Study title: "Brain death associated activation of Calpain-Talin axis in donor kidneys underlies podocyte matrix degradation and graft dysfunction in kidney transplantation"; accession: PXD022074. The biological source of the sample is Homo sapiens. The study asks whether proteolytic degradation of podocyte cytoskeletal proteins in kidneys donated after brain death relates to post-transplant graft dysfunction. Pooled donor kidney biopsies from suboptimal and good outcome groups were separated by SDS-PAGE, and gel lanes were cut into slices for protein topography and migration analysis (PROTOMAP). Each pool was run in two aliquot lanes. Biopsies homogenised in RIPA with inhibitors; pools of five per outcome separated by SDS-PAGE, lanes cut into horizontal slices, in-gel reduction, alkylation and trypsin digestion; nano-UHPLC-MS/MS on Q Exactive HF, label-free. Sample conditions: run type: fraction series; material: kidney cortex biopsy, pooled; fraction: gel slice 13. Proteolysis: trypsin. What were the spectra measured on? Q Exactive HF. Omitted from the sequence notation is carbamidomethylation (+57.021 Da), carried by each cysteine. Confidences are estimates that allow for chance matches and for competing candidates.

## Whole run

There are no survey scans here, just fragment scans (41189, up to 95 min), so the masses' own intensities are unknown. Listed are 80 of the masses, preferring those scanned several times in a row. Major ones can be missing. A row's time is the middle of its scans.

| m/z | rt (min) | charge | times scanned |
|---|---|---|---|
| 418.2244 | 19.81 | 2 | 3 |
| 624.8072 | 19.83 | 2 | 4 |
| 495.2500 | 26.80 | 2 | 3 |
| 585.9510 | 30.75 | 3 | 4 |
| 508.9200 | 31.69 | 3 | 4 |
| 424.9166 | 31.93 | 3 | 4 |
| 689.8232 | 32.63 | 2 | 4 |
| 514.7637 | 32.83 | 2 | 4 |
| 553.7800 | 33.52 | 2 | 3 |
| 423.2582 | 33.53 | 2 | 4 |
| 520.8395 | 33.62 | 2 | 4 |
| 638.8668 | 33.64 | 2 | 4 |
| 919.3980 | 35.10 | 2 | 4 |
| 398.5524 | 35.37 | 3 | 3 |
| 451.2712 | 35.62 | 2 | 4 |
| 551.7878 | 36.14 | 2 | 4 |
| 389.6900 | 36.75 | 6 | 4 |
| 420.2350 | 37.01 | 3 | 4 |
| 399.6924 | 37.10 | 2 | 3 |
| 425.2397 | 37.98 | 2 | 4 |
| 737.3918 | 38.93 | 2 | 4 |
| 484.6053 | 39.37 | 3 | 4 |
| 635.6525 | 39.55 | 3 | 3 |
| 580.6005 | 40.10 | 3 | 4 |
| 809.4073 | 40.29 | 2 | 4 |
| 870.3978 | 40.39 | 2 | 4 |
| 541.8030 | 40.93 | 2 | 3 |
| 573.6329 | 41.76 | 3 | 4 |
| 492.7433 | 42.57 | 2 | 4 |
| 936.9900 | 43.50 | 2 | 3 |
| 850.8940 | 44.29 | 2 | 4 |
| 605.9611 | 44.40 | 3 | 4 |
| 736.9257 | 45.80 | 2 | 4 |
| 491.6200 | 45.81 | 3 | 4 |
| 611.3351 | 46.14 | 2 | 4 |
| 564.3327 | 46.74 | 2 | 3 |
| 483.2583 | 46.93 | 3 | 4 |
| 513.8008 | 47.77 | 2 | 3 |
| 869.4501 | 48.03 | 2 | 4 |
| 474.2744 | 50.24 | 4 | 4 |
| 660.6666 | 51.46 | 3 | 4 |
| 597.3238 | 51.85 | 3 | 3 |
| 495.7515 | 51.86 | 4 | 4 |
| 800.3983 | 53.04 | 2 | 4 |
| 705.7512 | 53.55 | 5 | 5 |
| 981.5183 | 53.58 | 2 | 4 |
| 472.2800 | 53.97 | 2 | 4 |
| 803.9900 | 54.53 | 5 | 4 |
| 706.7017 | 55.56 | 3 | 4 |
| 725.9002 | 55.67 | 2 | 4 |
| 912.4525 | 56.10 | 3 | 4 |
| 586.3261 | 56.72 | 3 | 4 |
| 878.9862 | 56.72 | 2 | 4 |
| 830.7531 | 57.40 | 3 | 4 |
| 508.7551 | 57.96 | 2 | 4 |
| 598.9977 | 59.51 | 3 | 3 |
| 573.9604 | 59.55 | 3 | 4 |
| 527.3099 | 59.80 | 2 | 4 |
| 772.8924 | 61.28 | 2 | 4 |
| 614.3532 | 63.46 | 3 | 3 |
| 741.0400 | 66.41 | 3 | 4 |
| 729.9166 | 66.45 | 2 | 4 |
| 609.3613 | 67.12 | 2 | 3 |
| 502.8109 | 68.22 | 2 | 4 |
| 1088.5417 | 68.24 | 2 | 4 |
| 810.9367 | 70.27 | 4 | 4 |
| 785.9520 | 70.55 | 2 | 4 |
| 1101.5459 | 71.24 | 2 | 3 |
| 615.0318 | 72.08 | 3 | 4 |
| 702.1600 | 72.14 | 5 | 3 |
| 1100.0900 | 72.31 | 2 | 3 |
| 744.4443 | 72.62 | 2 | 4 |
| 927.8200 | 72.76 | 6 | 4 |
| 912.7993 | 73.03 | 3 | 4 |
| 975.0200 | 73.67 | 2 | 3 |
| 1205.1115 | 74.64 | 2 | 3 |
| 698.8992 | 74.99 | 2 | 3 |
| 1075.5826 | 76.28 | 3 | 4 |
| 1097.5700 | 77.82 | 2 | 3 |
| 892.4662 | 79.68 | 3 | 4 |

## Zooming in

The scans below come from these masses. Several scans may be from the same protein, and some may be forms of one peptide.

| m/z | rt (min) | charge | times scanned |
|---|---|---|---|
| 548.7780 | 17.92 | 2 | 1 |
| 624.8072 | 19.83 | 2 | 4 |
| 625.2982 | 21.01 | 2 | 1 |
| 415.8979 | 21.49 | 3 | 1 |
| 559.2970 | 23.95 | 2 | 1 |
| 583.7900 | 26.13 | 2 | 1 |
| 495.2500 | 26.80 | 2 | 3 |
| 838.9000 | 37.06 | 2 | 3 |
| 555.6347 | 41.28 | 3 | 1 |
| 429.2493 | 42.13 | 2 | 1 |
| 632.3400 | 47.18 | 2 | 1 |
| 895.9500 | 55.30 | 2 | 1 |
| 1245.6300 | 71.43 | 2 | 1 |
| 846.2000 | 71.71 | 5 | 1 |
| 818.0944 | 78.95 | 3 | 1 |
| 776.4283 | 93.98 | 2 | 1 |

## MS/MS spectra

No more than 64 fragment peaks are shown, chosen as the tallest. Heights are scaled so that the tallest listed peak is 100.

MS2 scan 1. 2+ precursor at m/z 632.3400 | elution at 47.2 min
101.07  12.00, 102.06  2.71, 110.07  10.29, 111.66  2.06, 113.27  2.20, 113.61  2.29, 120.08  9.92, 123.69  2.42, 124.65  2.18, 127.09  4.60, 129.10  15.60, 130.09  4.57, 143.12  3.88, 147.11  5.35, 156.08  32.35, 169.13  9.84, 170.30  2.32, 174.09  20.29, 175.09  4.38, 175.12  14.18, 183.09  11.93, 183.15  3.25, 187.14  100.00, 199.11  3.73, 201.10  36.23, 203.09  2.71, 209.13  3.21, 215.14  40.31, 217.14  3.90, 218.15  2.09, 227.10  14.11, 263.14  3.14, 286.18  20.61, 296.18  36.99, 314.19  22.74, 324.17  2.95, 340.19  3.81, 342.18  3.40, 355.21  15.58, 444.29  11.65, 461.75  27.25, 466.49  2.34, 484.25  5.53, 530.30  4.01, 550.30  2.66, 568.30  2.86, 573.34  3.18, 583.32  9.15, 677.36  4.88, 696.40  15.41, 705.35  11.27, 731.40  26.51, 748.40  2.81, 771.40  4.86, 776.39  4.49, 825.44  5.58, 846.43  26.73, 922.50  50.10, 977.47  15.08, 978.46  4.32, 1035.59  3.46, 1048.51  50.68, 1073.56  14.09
Assignment: TLEQNKGKM[+15.9949]AK - long shot, 35%
From: EH domain-binding protein 1 (EHBP1, Q8NDI1), if the peptide is right
Ions assigned:
101.07  12.00 imm. Q, 102.06  2.71 imm. E, 110.07  10.29 ?, 111.66  2.06 ?, 113.27  2.20 ?, 113.61  2.29 ?, 120.08  9.92 ?, 123.69  2.42 ?, 124.65  2.18 ?, 127.09  4.60 ?, 129.10  15.60 y(1)-H2O+, 130.09  4.57 y(1)-NH3+, 143.12  3.88 ?, 147.11  5.35 y(1)+, 156.08  32.35 ?, 169.13  9.84 ?, 170.30  2.32 ?, 174.09  20.29 ?, 175.09  4.38 ?, 175.12  14.18 ?, 183.09  11.93 ?, 183.15  3.25 ?, 187.14  100.00 a(2)+, 199.11  3.73 ?, 201.10  36.23 ?, 203.09  2.71 ?, 209.13  3.21 ?, 215.14  40.31 b(2)+, 217.14  3.90 ?, 218.15  2.09 y(2)+, 227.10  14.11 ?, 263.14  3.14 ?, 286.18  20.61 ?, 296.18  36.99 ?, 314.19  22.74 ?, 324.17  2.95 ?, 340.19  3.81 ?, 342.18  3.40 ?, 355.21  15.58 ?, 444.29  11.65 ?, 461.75  27.25 ?, 466.49  2.34 ?, 484.25  5.53 ?, 530.30  4.01 ?, 550.30  2.66 y(5)+, 568.30  2.86 ?, 573.34  3.18 ?, 583.32  9.15 ?, 677.36  4.88 ?, 696.40  15.41 ?, 705.35  11.27 ?, 731.40  26.51 ?, 748.40  2.81 ?, 771.40  4.86 b(7)+, 776.39  4.49 ?, 825.44  5.58 ?, 846.43  26.73 ?, 922.50  50.10 ?, 977.47  15.08 ?, 978.46  4.32 ?, 1035.59  3.46 ?, 1048.51  50.68 ?, 1073.56  14.09 ?

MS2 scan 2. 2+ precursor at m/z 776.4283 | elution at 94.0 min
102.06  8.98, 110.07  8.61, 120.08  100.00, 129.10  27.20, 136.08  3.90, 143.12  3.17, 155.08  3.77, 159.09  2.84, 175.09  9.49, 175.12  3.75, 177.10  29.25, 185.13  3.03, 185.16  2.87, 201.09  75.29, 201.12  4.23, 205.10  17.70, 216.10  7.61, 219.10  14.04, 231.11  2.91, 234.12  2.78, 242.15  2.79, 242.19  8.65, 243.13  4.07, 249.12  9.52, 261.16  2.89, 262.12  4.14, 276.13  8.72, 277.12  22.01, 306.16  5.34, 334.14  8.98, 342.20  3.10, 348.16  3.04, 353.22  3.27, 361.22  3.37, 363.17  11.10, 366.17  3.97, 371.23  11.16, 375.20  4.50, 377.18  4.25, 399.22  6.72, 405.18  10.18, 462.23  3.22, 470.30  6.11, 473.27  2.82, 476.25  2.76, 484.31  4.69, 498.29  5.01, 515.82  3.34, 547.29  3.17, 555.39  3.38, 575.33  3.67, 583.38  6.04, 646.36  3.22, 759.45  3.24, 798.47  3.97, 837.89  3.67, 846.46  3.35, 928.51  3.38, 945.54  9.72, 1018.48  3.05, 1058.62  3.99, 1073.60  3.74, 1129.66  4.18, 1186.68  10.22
Assignment: LKEIVTNFLAGFEA - near certain, 99%
From: ATP synthase F(1) complex subunit alpha, mitochondrial (ATP5F1A, P25705)
Ions assigned:
102.06  8.98 imm. E, 110.07  8.61 ?, 120.08  100.00 imm. F, 129.10  27.20 ?, 136.08  3.90 ?, 143.12  3.17 ?, 155.08  3.77 ?, 159.09  2.84 ?, 175.09  9.49 ?, 175.12  3.75 ?, 177.10  29.25 GF-CO internal, 185.13  3.03 LA internal, 185.16  2.87 ?, 201.09  75.29 y(2)-H2O+, 201.12  4.23 VT internal, 205.10  17.70 GF internal, 216.10  7.61 TN internal, 219.10  14.04 y(2)+, 231.11  2.91 ?, 234.12  2.78 NF-CO internal, 242.15  2.79 LAG internal, 242.19  8.65 b(2)+, 243.13  4.07 EI internal, 249.12  9.52 FE-CO internal, 261.16  2.89 FL internal, 262.12  4.14 NF internal, 276.13  8.72 AGF internal, 277.12  22.01 FE internal, 306.16  5.34 ?, 334.14  8.98 GFE internal, 342.20  3.10 EIV internal, 348.16  3.04 y(3)-H2O+, 353.22  3.27 b(3)-H2O+, 361.22  3.37 ?, 363.17  11.10 TNF internal, 366.17  3.97 y(3)+, 371.23  11.16 b(3)+, 375.20  4.50 NFL internal, 377.18  4.25 ?, 399.22  6.72 ?, 405.18  10.18 y(4)-H2O+, 462.23  3.22 VTNF internal, 470.30  6.11 KEIV internal, 473.27  2.82 b(8)++, 476.25  2.76 TNFL internal, 484.31  4.69 b(4)+, 498.29  5.01 ?, 515.82  3.34 ?, 547.29  3.17 ?, 555.39  3.38 a(5)+, 575.33  3.67 ?, 583.38  6.04 b(5)+, 646.36  3.22 ?, 759.45  3.24 ?, 798.47  3.97 b(7)+, 837.89  3.67 ?, 846.46  3.35 ?, 928.51  3.38 b(8)-NH3+, 945.54  9.72 b(8)+, 1018.48  3.05 ?, 1058.62  3.99 b(9)+, 1073.60  3.74 ?, 1129.66  4.18 b(10)+, 1186.68  10.22 b(11)+

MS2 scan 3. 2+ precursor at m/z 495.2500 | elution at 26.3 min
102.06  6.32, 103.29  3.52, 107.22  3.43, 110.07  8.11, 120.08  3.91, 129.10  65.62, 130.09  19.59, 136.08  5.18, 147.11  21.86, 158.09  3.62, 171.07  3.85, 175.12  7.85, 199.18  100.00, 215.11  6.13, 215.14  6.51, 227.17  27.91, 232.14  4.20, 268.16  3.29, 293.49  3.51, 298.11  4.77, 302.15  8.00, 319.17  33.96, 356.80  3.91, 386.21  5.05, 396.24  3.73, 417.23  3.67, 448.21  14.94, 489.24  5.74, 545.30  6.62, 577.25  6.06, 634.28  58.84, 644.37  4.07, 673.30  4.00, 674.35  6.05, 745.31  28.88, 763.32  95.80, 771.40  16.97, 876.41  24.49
Assignment: IIESDQER - very likely, 95%
From: DnaJ homolog subfamily B member 7 (DNAJB7, Q7Z6W7)
Ions assigned:
102.06  6.32 imm. E, 103.29  3.52 ?, 107.22  3.43 ?, 110.07  8.11 ?, 120.08  3.91 ?, 129.10  65.62 ?, 130.09  19.59 ?, 136.08  5.18 ?, 147.11  21.86 ?, 158.09  3.62 y(1)-NH3+, 171.07  3.85 ?, 175.12  7.85 y(1)+, 199.18  100.00 a(2)+, 215.11  6.13 ?, 215.14  6.51 ?, 227.17  27.91 b(2)+, 232.14  4.20 ?, 268.16  3.29 ?, 293.49  3.51 ?, 298.11  4.77 ?, 302.15  8.00 ?, 319.17  33.96 ?, 356.80  3.91 ?, 386.21  5.05 ?, 396.24  3.73 ?, 417.23  3.67 ?, 448.21  14.94 ?, 489.24  5.74 ?, 545.30  6.62 ?, 577.25  6.06 ?, 634.28  58.84 y(5)+, 644.37  4.07 ?, 673.30  4.00 ?, 674.35  6.05 ?, 745.31  28.88 y(6)-H2O+, 763.32  95.80 y(6)+, 771.40  16.97 ?, 876.41  24.49 y(7)+

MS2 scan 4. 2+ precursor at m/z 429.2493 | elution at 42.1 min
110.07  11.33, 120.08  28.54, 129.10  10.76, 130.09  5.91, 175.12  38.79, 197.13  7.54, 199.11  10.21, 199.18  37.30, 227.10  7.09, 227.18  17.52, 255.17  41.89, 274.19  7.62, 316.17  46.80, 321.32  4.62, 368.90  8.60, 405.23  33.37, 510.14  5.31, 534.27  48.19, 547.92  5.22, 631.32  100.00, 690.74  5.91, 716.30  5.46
Assignment: LLPEMVR - near certain, 99%
From: GDP-fucose protein O-fucosyltransferase 2 (POFUT2, Q9Y2G5)
Ions assigned:
110.07  11.33 ?, 120.08  28.54 ?, 129.10  10.76 ?, 130.09  5.91 ?, 175.12  38.79 y(1)+, 197.13  7.54 ?, 199.11  10.21 PE-CO internal, 199.18  37.30 a(2)+, 227.10  7.09 PE internal, 227.18  17.52 b(2)+, 255.17  41.89 ?, 274.19  7.62 y(2)+, 316.17  46.80 y(5)++, 321.32  4.62 ?, 368.90  8.60 ?, 405.23  33.37 y(3)+, 510.14  5.31 ?, 534.27  48.19 y(4)+, 547.92  5.22 ?, 631.32  100.00 y(5)+, 690.74  5.91 ?, 716.30  5.46 ?

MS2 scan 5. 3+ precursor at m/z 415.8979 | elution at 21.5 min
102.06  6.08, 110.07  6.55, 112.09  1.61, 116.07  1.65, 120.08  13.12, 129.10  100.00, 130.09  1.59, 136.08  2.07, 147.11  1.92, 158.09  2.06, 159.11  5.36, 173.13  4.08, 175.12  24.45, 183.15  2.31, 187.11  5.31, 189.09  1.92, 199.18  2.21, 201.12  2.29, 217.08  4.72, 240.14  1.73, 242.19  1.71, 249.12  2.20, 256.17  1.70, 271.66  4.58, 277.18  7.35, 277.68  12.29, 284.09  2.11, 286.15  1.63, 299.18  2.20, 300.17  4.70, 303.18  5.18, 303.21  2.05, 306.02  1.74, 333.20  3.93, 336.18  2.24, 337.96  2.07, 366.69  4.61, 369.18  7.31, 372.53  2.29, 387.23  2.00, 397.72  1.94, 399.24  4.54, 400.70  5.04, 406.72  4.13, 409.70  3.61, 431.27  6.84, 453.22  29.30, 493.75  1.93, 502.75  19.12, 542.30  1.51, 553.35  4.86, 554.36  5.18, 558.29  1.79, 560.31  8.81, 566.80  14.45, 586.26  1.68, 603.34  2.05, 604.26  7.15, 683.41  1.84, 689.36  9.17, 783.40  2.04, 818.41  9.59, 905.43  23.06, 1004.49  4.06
Assignment: LKVSEEEKQR - near certain, 99%
From: Coiled-coil domain-containing protein 91 (CCDC91, Q7Z6B0)
Ions assigned:
102.06  6.08 imm. E, 110.07  6.55 ?, 112.09  1.61 imm. R-NH3, 116.07  1.65 ?, 120.08  13.12 ?, 129.10  100.00 ?, 130.09  1.59 ?, 136.08  2.07 ?, 147.11  1.92 ?, 158.09  2.06 y(1)-NH3+, 159.11  5.36 VS-CO internal, 173.13  4.08 ?, 175.12  24.45 y(1)+, 183.15  2.31 ?, 187.11  5.31 VS internal, 189.09  1.92 SE-CO internal, 199.18  2.21 ?, 201.12  2.29 ?, 217.08  4.72 SE internal, 240.14  1.73 ?, 242.19  1.71 b(2)+, 249.12  2.20 ?, 256.17  1.70 ?, 271.66  4.58 y(4)-H2O++, 277.18  7.35 ?, 277.68  12.29 ?, 284.09  2.11 ?, 286.15  1.63 y(2)-NH3+, 299.18  2.20 ?, 300.17  4.70 ?, 303.18  5.18 y(2)+, 303.21  2.05 ?, 306.02  1.74 ?, 333.20  3.93 ?, 336.18  2.24 y(5)-H2O++, 337.96  2.07 ?, 366.69  4.61 ?, 369.18  7.31 ?, 372.53  2.29 ?, 387.23  2.00 ?, 397.72  1.94 ?, 399.24  4.54 ?, 400.70  5.04 y(6)-H2O++, 406.72  4.13 ?, 409.70  3.61 y(6)++, 431.27  6.84 y(3)+, 453.22  29.30 y(7)++, 493.75  1.93 y(8)-H2O++, 502.75  19.12 y(8)++, 542.30  1.51 y(4)-H2O+, 553.35  4.86 ?, 554.36  5.18 ?, 558.29  1.79 y(9)-NH3++, 560.31  8.81 y(4)+, 566.80  14.45 y(9)++, 586.26  1.68 ?, 603.34  2.05 ?, 604.26  7.15 ?, 683.41  1.84 ?, 689.36  9.17 y(5)+, 783.40  2.04 ?, 818.41  9.59 y(6)+, 905.43  23.06 y(7)+, 1004.49  4.06 y(8)+

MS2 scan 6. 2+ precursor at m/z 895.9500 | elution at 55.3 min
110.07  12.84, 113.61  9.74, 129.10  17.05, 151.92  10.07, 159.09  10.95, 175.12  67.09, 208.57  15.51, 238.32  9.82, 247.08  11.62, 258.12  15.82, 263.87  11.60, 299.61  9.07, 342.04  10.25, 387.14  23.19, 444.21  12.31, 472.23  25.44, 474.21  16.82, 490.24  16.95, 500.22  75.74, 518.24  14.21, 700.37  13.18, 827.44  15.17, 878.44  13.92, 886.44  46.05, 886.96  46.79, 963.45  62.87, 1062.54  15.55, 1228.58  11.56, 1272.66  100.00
Assignment: not identified

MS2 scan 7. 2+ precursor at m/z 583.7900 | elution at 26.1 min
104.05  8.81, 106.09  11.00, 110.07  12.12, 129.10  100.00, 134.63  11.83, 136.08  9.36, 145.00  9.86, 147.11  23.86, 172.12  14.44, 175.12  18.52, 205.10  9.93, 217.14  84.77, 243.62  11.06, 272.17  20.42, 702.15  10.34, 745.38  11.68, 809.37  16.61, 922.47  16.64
Assignment: no reliable match

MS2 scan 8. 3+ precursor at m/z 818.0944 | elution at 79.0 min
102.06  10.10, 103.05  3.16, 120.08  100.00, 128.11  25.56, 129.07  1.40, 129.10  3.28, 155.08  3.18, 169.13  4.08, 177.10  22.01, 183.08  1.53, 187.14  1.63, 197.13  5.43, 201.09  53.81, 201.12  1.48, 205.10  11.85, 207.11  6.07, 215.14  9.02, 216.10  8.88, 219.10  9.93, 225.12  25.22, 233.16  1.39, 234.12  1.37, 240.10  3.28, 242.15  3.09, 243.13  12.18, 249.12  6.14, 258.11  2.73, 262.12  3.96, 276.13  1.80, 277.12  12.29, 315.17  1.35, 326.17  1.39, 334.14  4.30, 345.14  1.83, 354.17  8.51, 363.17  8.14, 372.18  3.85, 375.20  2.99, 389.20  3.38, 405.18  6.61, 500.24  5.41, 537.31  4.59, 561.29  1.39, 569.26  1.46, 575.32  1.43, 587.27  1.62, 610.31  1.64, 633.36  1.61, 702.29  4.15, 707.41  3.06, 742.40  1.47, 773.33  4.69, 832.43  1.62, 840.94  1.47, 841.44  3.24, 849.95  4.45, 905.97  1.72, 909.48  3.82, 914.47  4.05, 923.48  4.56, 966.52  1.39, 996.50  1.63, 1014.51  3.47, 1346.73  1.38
Assignment: [+42.0106]-ISEQSDAKLKEIVTNFLAGFEA - very likely, 90%
From: ATP synthase F(1) complex subunit alpha, mitochondrial (ATP5F1A, P25705)
Ions assigned:
102.06  10.10 imm. E, 103.05  3.16 ?, 120.08  100.00 imm. F, 128.11  25.56 a(1)+, 129.07  1.40 AG internal, 129.10  3.28 ?, 155.08  3.18 ?, 169.13  4.08 ?, 177.10  22.01 GF-CO internal, 183.08  1.53 ?, 187.14  1.63 ?, 197.13  5.43 ?, 201.09  53.81 y(2)-H2O+, 201.12  1.48 ?, 205.10  11.85 GF internal, 207.11  6.07 ?, 215.14  9.02 a(2)+, 216.10  8.88 QS internal, 219.10  9.93 y(2)+, 225.12  25.22 b(2)-H2O+, 233.16  1.39 ?, 234.12  1.37 NF-CO internal, 240.10  3.28 EQ-H2O internal, 242.15  3.09 LAG internal, 243.13  12.18 b(2)+, 249.12  6.14 FE-CO internal, 258.11  2.73 EQ internal, 262.12  3.96 NF internal, 276.13  1.80 AGF internal, 277.12  12.29 FE internal, 315.17  1.35 DAK internal, 326.17  1.39 ?, 334.14  4.30 GFE internal, 345.14  1.83 SEQ internal, 354.17  8.51 b(3)-H2O+, 363.17  8.14 TNF internal, 372.18  3.85 b(3)+, 375.20  2.99 NFL internal, 389.20  3.38 ?, 405.18  6.61 y(4)-H2O+, 500.24  5.41 b(4)+, 537.31  4.59 ?, 561.29  1.39 ?, 569.26  1.46 b(5)-H2O+, 575.32  1.43 ?, 587.27  1.62 b(5)+, 610.31  1.64 ?, 633.36  1.61 ?, 702.29  4.15 b(6)+, 707.41  3.06 ?, 742.40  1.47 b(13)++, 773.33  4.69 b(7)+, 832.43  1.62 ?, 840.94  1.47 b(15)-H2O++, 841.44  3.24 b(15)-NH3++, 849.95  4.45 b(15)++, 905.97  1.72 ?, 909.48  3.82 ?, 914.47  4.05 b(16)-H2O++, 923.48  4.56 b(16)++, 966.52  1.39 ?, 996.50  1.63 b(9)-H2O+, 1014.51  3.47 b(9)+, 1346.73  1.38 ?

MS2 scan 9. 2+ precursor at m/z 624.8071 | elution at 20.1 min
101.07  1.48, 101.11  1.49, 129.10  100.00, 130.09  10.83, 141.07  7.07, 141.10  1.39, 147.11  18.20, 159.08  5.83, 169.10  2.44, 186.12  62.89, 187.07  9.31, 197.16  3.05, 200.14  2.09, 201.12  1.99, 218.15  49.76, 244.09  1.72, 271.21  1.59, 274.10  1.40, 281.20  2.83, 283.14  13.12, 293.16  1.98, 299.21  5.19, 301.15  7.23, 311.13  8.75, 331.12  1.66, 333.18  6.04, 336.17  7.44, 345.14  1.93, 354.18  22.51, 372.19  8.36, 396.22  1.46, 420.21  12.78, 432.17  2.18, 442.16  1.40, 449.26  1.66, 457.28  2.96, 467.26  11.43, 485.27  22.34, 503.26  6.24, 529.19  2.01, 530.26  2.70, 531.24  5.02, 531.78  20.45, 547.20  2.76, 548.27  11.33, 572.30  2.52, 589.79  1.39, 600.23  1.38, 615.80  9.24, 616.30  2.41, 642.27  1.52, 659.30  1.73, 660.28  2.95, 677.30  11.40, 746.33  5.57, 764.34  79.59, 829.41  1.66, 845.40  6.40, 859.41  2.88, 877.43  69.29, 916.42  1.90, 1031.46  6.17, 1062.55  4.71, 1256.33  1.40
Assignment: ADGKISEQSDAK - near certain, 99%
From: ATP synthase F(1) complex subunit alpha, mitochondrial (ATP5F1A, P25705)
Ions assigned:
101.07  1.48 imm. Q, 101.11  1.49 imm. K, 129.10  100.00 y(1)-H2O+, 130.09  10.83 y(1)-NH3+, 141.07  7.07 ?, 141.10  1.39 ?, 147.11  18.20 y(1)+, 159.08  5.83 a(2)+, 169.10  2.44 ?, 186.12  62.89 GK internal, 187.07  9.31 b(2)+, 197.16  3.05 ?, 200.14  2.09 y(2)-H2O+, 201.12  1.99 y(2)-NH3+, 218.15  49.76 y(2)+, 244.09  1.72 b(3)+, 271.21  1.59 ?, 274.10  1.40 SDA internal, 281.20  2.83 ?, 283.14  13.12 ?, 293.16  1.98 ?, 299.21  5.19 GKI internal, 301.15  7.23 DGK internal, 311.13  8.75 ?, 331.12  1.66 QSD internal, 333.18  6.04 y(3)+, 336.17  7.44 ?, 345.14  1.93 SEQ internal, 354.18  22.51 b(4)-H2O+, 372.19  8.36 b(4)+, 396.22  1.46 ?, 420.21  12.78 y(4)+, 432.17  2.18 SEQS internal, 442.16  1.40 ?, 449.26  1.66 ?, 457.28  2.96 a(5)+, 467.26  11.43 b(5)-H2O+, 485.27  22.34 b(5)+, 503.26  6.24 y(9)++, 529.19  2.01 ?, 530.26  2.70 y(5)-H2O+, 531.24  5.02 y(5)-NH3+, 531.78  20.45 y(10)++, 547.20  2.76 ?, 548.27  11.33 y(5)+, 572.30  2.52 b(6)+, 589.79  1.39 ?, 600.23  1.38 ?, 615.80  9.24 p-H2O++, 616.30  2.41 p-NH3++, 642.27  1.52 ?, 659.30  1.73 y(6)-H2O+, 660.28  2.95 y(6)-NH3+, 677.30  11.40 y(6)+, 746.33  5.57 y(7)-H2O+, 764.34  79.59 y(7)+, 829.41  1.66 b(8)+, 845.40  6.40 ?, 859.41  2.88 y(8)-H2O+, 877.43  69.29 y(8)+, 916.42  1.90 ?, 1031.46  6.17 b(10)+, 1062.55  4.71 y(10)+, 1256.33  1.40 ?

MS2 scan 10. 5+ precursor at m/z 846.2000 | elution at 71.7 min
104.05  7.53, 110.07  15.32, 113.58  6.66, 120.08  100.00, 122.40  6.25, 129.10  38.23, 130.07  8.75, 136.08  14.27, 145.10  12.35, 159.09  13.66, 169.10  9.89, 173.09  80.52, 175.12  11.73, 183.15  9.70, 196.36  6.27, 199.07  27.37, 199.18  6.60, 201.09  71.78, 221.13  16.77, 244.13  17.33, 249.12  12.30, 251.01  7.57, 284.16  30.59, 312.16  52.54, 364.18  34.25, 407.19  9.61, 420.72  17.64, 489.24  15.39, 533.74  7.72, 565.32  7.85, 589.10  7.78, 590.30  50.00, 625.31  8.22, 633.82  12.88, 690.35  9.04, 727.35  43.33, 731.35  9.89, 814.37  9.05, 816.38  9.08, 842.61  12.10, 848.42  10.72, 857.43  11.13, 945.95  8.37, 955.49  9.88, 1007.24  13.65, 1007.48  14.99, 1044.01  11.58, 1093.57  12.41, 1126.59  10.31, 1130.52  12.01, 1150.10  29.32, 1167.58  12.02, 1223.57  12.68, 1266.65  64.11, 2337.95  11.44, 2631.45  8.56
Assignment: AEMDQILHGLDKVAEEWAQGTFKLNSNDEDIHTANER via the M+2 peak - likely, 70%; AEMDQ[+0.9840]ILHGLDKVAEEWAQGTFKLNSNDEDIHTANER via the M+1 peak - long shot, 15%
From: Argininosuccinate lyase (ASL, P04424)
Ions assigned for the first candidate:
104.05  7.53 imm. M, 110.07  15.32 imm. H, 113.58  6.66 ?, 120.08  100.00 imm. F, 122.40  6.25 ?, 129.10  38.23 ?, 130.07  8.75 ?, 136.08  14.27 ?, 145.10  12.35 ?, 159.09  13.66 imm. W, 169.10  9.89 ?, 173.09  80.52 a(2)+, 175.12  11.73 y(1)+, 183.15  9.70 ?, 196.36  6.27 ?, 199.07  27.37 ?, 199.18  6.60 ?, 201.09  71.78 b(2)+, 221.13  16.77 TF-CO internal, 244.13  17.33 DK internal, 249.12  12.30 TF internal, 251.01  7.57 ?, 284.16  30.59 ?, 312.16  52.54 ?, 364.18  34.25 y(6)++, 407.19  9.61 ?, 420.72  17.64 y(7)++, 489.24  15.39 y(4)+, 533.74  7.72 y(9)-H2O++, 565.32  7.85 ?, 589.10  7.78 ?, 590.30  50.00 y(5)+, 625.31  8.22 ?, 633.82  12.88 ?, 690.35  9.04 ?, 727.35  43.33 y(6)+, 731.35  9.89 ?, 814.37  9.05 y(14)++, 816.38  9.08 ?, 842.61  12.10 ?, 848.42  10.72 ?, 857.43  11.13 ?, 945.95  8.37 ?, 955.49  9.88 ?, 1007.24  13.65 ?, 1007.48  14.99 ?, 1044.01  11.58 ?, 1093.57  12.41 ?, 1126.59  10.31 ?, 1130.52  12.01 y(20)++, 1150.10  29.32 ?, 1167.58  12.02 ?, 1223.57  12.68 b(11)+, 1266.65  64.11 ?, 2337.95  11.44 ?, 2631.45  8.56 ?

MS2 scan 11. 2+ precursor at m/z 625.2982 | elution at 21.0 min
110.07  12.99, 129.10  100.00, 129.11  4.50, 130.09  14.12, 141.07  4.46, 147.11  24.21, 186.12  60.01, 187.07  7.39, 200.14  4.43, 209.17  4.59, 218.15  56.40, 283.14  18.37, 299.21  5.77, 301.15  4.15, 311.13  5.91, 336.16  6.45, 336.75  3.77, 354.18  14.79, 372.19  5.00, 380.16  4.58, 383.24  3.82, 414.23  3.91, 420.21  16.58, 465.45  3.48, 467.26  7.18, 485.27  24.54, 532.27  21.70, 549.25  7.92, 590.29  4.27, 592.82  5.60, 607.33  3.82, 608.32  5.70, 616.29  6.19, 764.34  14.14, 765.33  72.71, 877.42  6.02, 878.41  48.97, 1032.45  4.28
Relative to scan 9, the neutral mass is about 0.98 Da heavier. The peaks in common include scan 9's b(2)+, b(4)+, b(5)+, y(1)+, y(2)+ and y(4)+. Shifted by that mass, divided by the ion's charge: that scan's b(10)+ to 1032.45, y(5)+ to 549.25, y(7)+ to 765.33, y(8)+ to 878.41, y(10)++ to 532.27.
Assignment: ADGKISEQ[+0.9840]SDAK - near certain, 98%
From: ATP synthase F(1) complex subunit alpha, mitochondrial (ATP5F1A, P25705)
Ions assigned:
110.07  12.99 ?, 129.10  100.00 y(1)-H2O+, 129.11  4.50 ?, 130.09  14.12 y(1)-NH3+, 141.07  4.46 ?, 147.11  24.21 y(1)+, 186.12  60.01 GK internal, 187.07  7.39 b(2)+, 200.14  4.43 y(2)-H2O+, 209.17  4.59 ?, 218.15  56.40 y(2)+, 283.14  18.37 ?, 299.21  5.77 GKI internal, 301.15  4.15 DGK internal, 311.13  5.91 ?, 336.16  6.45 ?, 336.75  3.77 ?, 354.18  14.79 b(4)-H2O+, 372.19  5.00 b(4)+, 380.16  4.58 ?, 383.24  3.82 ?, 414.23  3.91 DGKI internal, 420.21  16.58 y(4)+, 465.45  3.48 ?, 467.26  7.18 b(5)-H2O+, 485.27  24.54 b(5)+, 532.27  21.70 y(10)++, 549.25  7.92 y(5)+, 590.29  4.27 ?, 592.82  5.60 ?, 607.33  3.82 ?, 608.32  5.70 ?, 616.29  6.19 p-H2O++, 764.34  14.14 ?, 765.33  72.71 y(7)+, 877.42  6.02 ?, 878.41  48.97 y(8)+, 1032.45  4.28 b(10)+

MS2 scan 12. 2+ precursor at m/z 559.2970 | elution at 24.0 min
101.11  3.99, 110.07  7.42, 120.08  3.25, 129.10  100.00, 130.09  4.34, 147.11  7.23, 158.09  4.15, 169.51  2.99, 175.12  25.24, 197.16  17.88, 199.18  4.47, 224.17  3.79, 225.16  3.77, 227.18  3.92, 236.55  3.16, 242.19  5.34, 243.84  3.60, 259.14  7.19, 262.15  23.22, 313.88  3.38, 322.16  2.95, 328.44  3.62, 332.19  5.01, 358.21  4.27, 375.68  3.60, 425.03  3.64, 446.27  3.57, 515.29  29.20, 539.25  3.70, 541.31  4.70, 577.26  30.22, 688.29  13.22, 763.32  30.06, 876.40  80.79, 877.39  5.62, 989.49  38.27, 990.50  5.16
Relative to scan 3, this peptide measures about 128.09 Da heavier. Recurring here: that scan's y(1)+, y(6)+ and y(7)+.
Assignment: KIIESDQER - near certain, 98%
From: DnaJ homolog subfamily B member 7 (DNAJB7, Q7Z6W7)
Ions assigned:
101.11  3.99 a(1)+, 110.07  7.42 ?, 120.08  3.25 ?, 129.10  100.00 ?, 130.09  4.34 ?, 147.11  7.23 ?, 158.09  4.15 y(1)-NH3+, 169.51  2.99 ?, 175.12  25.24 y(1)+, 197.16  17.88 ?, 199.18  4.47 ?, 224.17  3.79 b(2)-H2O+, 225.16  3.77 b(2)-NH3+, 227.18  3.92 ?, 236.55  3.16 ?, 242.19  5.34 b(2)+, 243.84  3.60 ?, 259.14  7.19 ?, 262.15  23.22 ?, 313.88  3.38 ?, 322.16  2.95 ?, 328.44  3.62 ?, 332.19  5.01 ?, 358.21  4.27 ?, 375.68  3.60 ?, 425.03  3.64 ?, 446.27  3.57 ?, 515.29  29.20 ?, 539.25  3.70 ?, 541.31  4.70 ?, 577.26  30.22 ?, 688.29  13.22 ?, 763.32  30.06 y(6)+, 876.40  80.79 y(7)+, 877.39  5.62 ?, 989.49  38.27 y(8)+, 990.50  5.16 ?

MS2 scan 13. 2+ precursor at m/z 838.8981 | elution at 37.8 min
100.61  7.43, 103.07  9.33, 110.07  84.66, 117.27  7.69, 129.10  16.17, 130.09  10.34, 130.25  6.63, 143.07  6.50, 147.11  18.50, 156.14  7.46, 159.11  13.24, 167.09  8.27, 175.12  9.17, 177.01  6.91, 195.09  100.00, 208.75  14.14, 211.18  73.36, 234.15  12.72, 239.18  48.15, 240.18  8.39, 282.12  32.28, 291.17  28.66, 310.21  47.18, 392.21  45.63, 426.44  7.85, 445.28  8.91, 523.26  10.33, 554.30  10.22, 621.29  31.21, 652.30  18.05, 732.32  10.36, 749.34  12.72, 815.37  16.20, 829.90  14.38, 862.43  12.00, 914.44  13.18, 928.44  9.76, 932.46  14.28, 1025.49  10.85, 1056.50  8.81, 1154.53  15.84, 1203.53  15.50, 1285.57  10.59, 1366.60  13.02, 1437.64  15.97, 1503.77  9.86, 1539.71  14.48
Assignment: HGSLQEYLQNDTGSK - near certain, 99%
From: Tyrosine-protein kinase FRK (FRK, P42685)
Ions assigned:
100.61  7.43 ?, 103.07  9.33 ?, 110.07  84.66 imm. H, 117.27  7.69 ?, 129.10  16.17 y(1)-H2O+, 130.09  10.34 y(1)-NH3+, 130.25  6.63 ?, 143.07  6.50 ?, 147.11  18.50 y(1)+, 156.14  7.46 ?, 159.11  13.24 ?, 167.09  8.27 a(2)+, 175.12  9.17 ?, 177.01  6.91 ?, 195.09  100.00 b(2)+, 208.75  14.14 ?, 211.18  73.36 ?, 234.15  12.72 y(2)+, 239.18  48.15 ?, 240.18  8.39 ?, 282.12  32.28 b(3)+, 291.17  28.66 y(3)+, 310.21  47.18 ?, 392.21  45.63 y(4)+, 426.44  7.85 ?, 445.28  8.91 ?, 523.26  10.33 b(5)+, 554.30  10.22 ?, 621.29  31.21 y(6)+, 652.30  18.05 b(6)+, 732.32  10.36 y(7)-NH3+, 749.34  12.72 y(7)+, 815.37  16.20 b(7)+, 829.90  14.38 p-H2O++, 862.43  12.00 y(8)+, 914.44  13.18 ?, 928.44  9.76 ?, 932.46  14.28 ?, 1025.49  10.85 y(9)+, 1056.50  8.81 b(9)+, 1154.53  15.84 y(10)+, 1203.53  15.50 ?, 1285.57  10.59 b(11)+, 1366.60  13.02 ?, 1437.64  15.97 ?, 1503.77  9.86 ?, 1539.71  14.48 y(14)+

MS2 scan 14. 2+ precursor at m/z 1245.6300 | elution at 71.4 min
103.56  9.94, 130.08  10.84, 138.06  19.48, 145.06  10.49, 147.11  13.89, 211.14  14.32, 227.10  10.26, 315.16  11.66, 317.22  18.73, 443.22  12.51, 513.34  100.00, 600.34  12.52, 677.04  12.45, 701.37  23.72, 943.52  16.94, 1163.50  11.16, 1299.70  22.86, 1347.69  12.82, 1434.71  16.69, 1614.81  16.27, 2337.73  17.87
Assignment: LGSGQFGEVWEGLWNNTTPVAVK via the M+1 peak - very likely, 90%
From: Tyrosine-protein kinase FRK (FRK, P42685)
Ions assigned:
103.56  9.94 ?, 130.08  10.84 y(1)-NH3+, 138.06  19.48 ?, 145.06  10.49 GS internal, 147.11  13.89 y(1)+, 211.14  14.32 ?, 227.10  10.26 ?, 315.16  11.66 b(4)+, 317.22  18.73 y(3)+, 443.22  12.51 b(5)+, 513.34  100.00 y(5)+, 600.34  12.52 ?, 677.04  12.45 ?, 701.37  23.72 ?, 943.52  16.94 y(9)+, 1163.50  11.16 ?, 1299.70  22.86 y(12)+, 1347.69  12.82 ?, 1434.71  16.69 ?, 1614.81  16.27 y(14)+, 2337.73  17.87 ?

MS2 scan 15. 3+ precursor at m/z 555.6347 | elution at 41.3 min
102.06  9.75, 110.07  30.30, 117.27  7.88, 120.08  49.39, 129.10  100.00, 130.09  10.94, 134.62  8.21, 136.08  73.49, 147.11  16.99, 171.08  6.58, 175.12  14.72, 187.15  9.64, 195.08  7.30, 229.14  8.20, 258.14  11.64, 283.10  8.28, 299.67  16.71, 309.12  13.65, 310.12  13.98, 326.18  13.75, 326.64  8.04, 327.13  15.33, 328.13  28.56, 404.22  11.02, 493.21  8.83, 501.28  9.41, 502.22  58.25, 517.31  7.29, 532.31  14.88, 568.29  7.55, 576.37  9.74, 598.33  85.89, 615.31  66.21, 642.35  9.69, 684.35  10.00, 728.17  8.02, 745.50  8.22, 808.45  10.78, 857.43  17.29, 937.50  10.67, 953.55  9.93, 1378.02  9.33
Assignment: TRDELIEYIKEQK - near certain, 99%
From: Coiled-coil domain-containing protein 91 (CCDC91, Q7Z6B0)
Ions assigned:
102.06  9.75 imm. E, 110.07  30.30 ?, 117.27  7.88 ?, 120.08  49.39 ?, 129.10  100.00 y(1)-H2O+, 130.09  10.94 y(1)-NH3+, 134.62  8.21 ?, 136.08  73.49 imm. Y, 147.11  16.99 y(1)+, 171.08  6.58 ?, 175.12  14.72 ?, 187.15  9.64 ?, 195.08  7.30 ?, 229.14  8.20 ?, 258.14  11.64 y(2)-NH3+, 283.10  8.28 ?, 299.67  16.71 ?, 309.12  13.65 ?, 310.12  13.98 ?, 326.18  13.75 ?, 326.64  8.04 ?, 327.13  15.33 ?, 328.13  28.56 ?, 404.22  11.02 y(3)+, 493.21  8.83 ?, 501.28  9.41 ?, 502.22  58.25 b(4)+, 517.31  7.29 ?, 532.31  14.88 y(4)+, 568.29  7.55 ?, 576.37  9.74 ?, 598.33  85.89 ?, 615.31  66.21 b(5)+, 642.35  9.69 ?, 684.35  10.00 ?, 728.17  8.02 ?, 745.50  8.22 ?, 808.45  10.78 y(6)+, 857.43  17.29 b(7)+, 937.50  10.67 y(7)+, 953.55  9.93 ?, 1378.02  9.33 ?

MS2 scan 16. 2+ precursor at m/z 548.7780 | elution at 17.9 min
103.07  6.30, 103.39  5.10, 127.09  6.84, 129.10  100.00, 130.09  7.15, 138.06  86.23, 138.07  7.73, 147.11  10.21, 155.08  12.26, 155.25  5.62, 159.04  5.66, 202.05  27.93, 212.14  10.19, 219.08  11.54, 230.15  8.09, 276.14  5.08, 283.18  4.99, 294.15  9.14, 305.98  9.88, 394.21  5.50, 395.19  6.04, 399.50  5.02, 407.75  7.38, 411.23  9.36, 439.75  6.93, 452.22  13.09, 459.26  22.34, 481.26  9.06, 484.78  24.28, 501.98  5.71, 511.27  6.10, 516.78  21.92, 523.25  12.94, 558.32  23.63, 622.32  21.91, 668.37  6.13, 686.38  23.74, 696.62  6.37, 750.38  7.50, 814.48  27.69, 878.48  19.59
Assignment: AM[+15.9949]KQVAGTM[+15.9949]K - near certain, 99%
From: ATP synthase F(1) complex subunit alpha, mitochondrial (ATP5F1A, P25705)
Ions assigned:
103.07  6.30 ?, 103.39  5.10 ?, 127.09  6.84 ?, 129.10  100.00 y(1)-H2O+, 130.09  7.15 y(1)-NH3+, 138.06  86.23 ?, 138.07  7.73 ?, 147.11  10.21 y(1)+, 155.08  12.26 b(2)-CH4SO+, 155.25  5.62 ?, 159.04  5.66 ?, 202.05  27.93 ?, 212.14  10.19 ?, 219.08  11.54 b(2)+, 230.15  8.09 y(2)-CH4SO+, 276.14  5.08 y(2)-H2O+, 283.18  4.99 b(3)-CH4SO+, 294.15  9.14 y(2)+, 305.98  9.88 ?, 394.21  5.50 ?, 395.19  6.04 y(3)+, 399.50  5.02 ?, 407.75  7.38 ?, 411.23  9.36 b(4)-CH4SO+, 439.75  6.93 y(8)++, 452.22  13.09 y(4)+, 459.26  22.34 y(5)-CH4SO+, 481.26  9.06 ?, 484.78  24.28 ?, 501.98  5.71 ?, 511.27  6.10 ?, 516.78  21.92 p-CH4SO++, 523.25  12.94 y(5)+, 558.32  23.63 y(6)-CH4SO+, 622.32  21.91 y(6)+, 668.37  6.13 ?, 686.38  23.74 y(7)-CH4SO+, 696.62  6.37 ?, 750.38  7.50 y(7)+, 814.48  27.69 y(8)-CH4SO+, 878.48  19.59 y(8)+

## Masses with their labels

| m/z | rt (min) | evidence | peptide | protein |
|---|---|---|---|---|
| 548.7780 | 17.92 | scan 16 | AM[+15.9949]KQVAGTM[+15.9949]K | ATP5F1A |
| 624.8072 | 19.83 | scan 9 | ADGKISEQSDAK | ATP5F1A |
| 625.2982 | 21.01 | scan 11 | ADGKISEQ[+0.9840]SDAK | ATP5F1A |
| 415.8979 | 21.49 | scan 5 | LKVSEEEKQR | CCDC91 |
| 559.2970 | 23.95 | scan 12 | KIIESDQER | DNAJB7 |
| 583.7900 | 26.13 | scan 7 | not assigned | - |
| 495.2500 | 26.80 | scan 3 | IIESDQER | DNAJB7 |
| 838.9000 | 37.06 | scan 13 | HGSLQEYLQNDTGSK | FRK |
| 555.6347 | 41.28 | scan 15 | TRDELIEYIKEQK | CCDC91 |
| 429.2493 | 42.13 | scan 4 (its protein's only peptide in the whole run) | LLPEMVR | POFUT2 (rests on one peptide) |
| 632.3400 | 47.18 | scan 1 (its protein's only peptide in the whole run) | TLEQNKGKM[+15.9949]AK (only a guess) | EHBP1, if the peptide is right (rests on one peptide) |
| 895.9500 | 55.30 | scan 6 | not assigned | - |
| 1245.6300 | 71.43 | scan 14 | LGSGQFGEVWEGLWNNTTPVAVK via the M+1 peak | FRK |
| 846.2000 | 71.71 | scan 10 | AEMDQILHGLDKVAEEWAQGTFKLNSNDEDIHTANER via the M+2 peak (uncertain) | ASL |
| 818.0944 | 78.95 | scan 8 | [+42.0106]-ISEQSDAKLKEIVTNFLAGFEA | ATP5F1A |
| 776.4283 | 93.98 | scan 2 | LKEIVTNFLAGFEA | ATP5F1A |

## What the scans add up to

- Scans 2, 8, 9, 11 and 16: 4 peptides of ATP synthase F(1) complex subunit alpha, mitochondrial (ATP5F1A, P25705). These scans cover residues 425-434 and 528-553 of its 553 residues.
- Scans 3 and 12: 2 peptides of DnaJ homolog subfamily B member 7 (DNAJB7, Q7Z6W7). These scans cover residues 203-211 of its 309 residues.
- Scans 5 and 15: 2 peptides of Coiled-coil domain-containing protein 91 (CCDC91, Q7Z6B0). These scans cover residues 145-154 and 392-404 of its 441 residues.
- Scans 13 and 14: 2 peptides of Tyrosine-protein kinase FRK (FRK, P42685). These scans cover residues 240-262 and 311-325 of its 505 residues.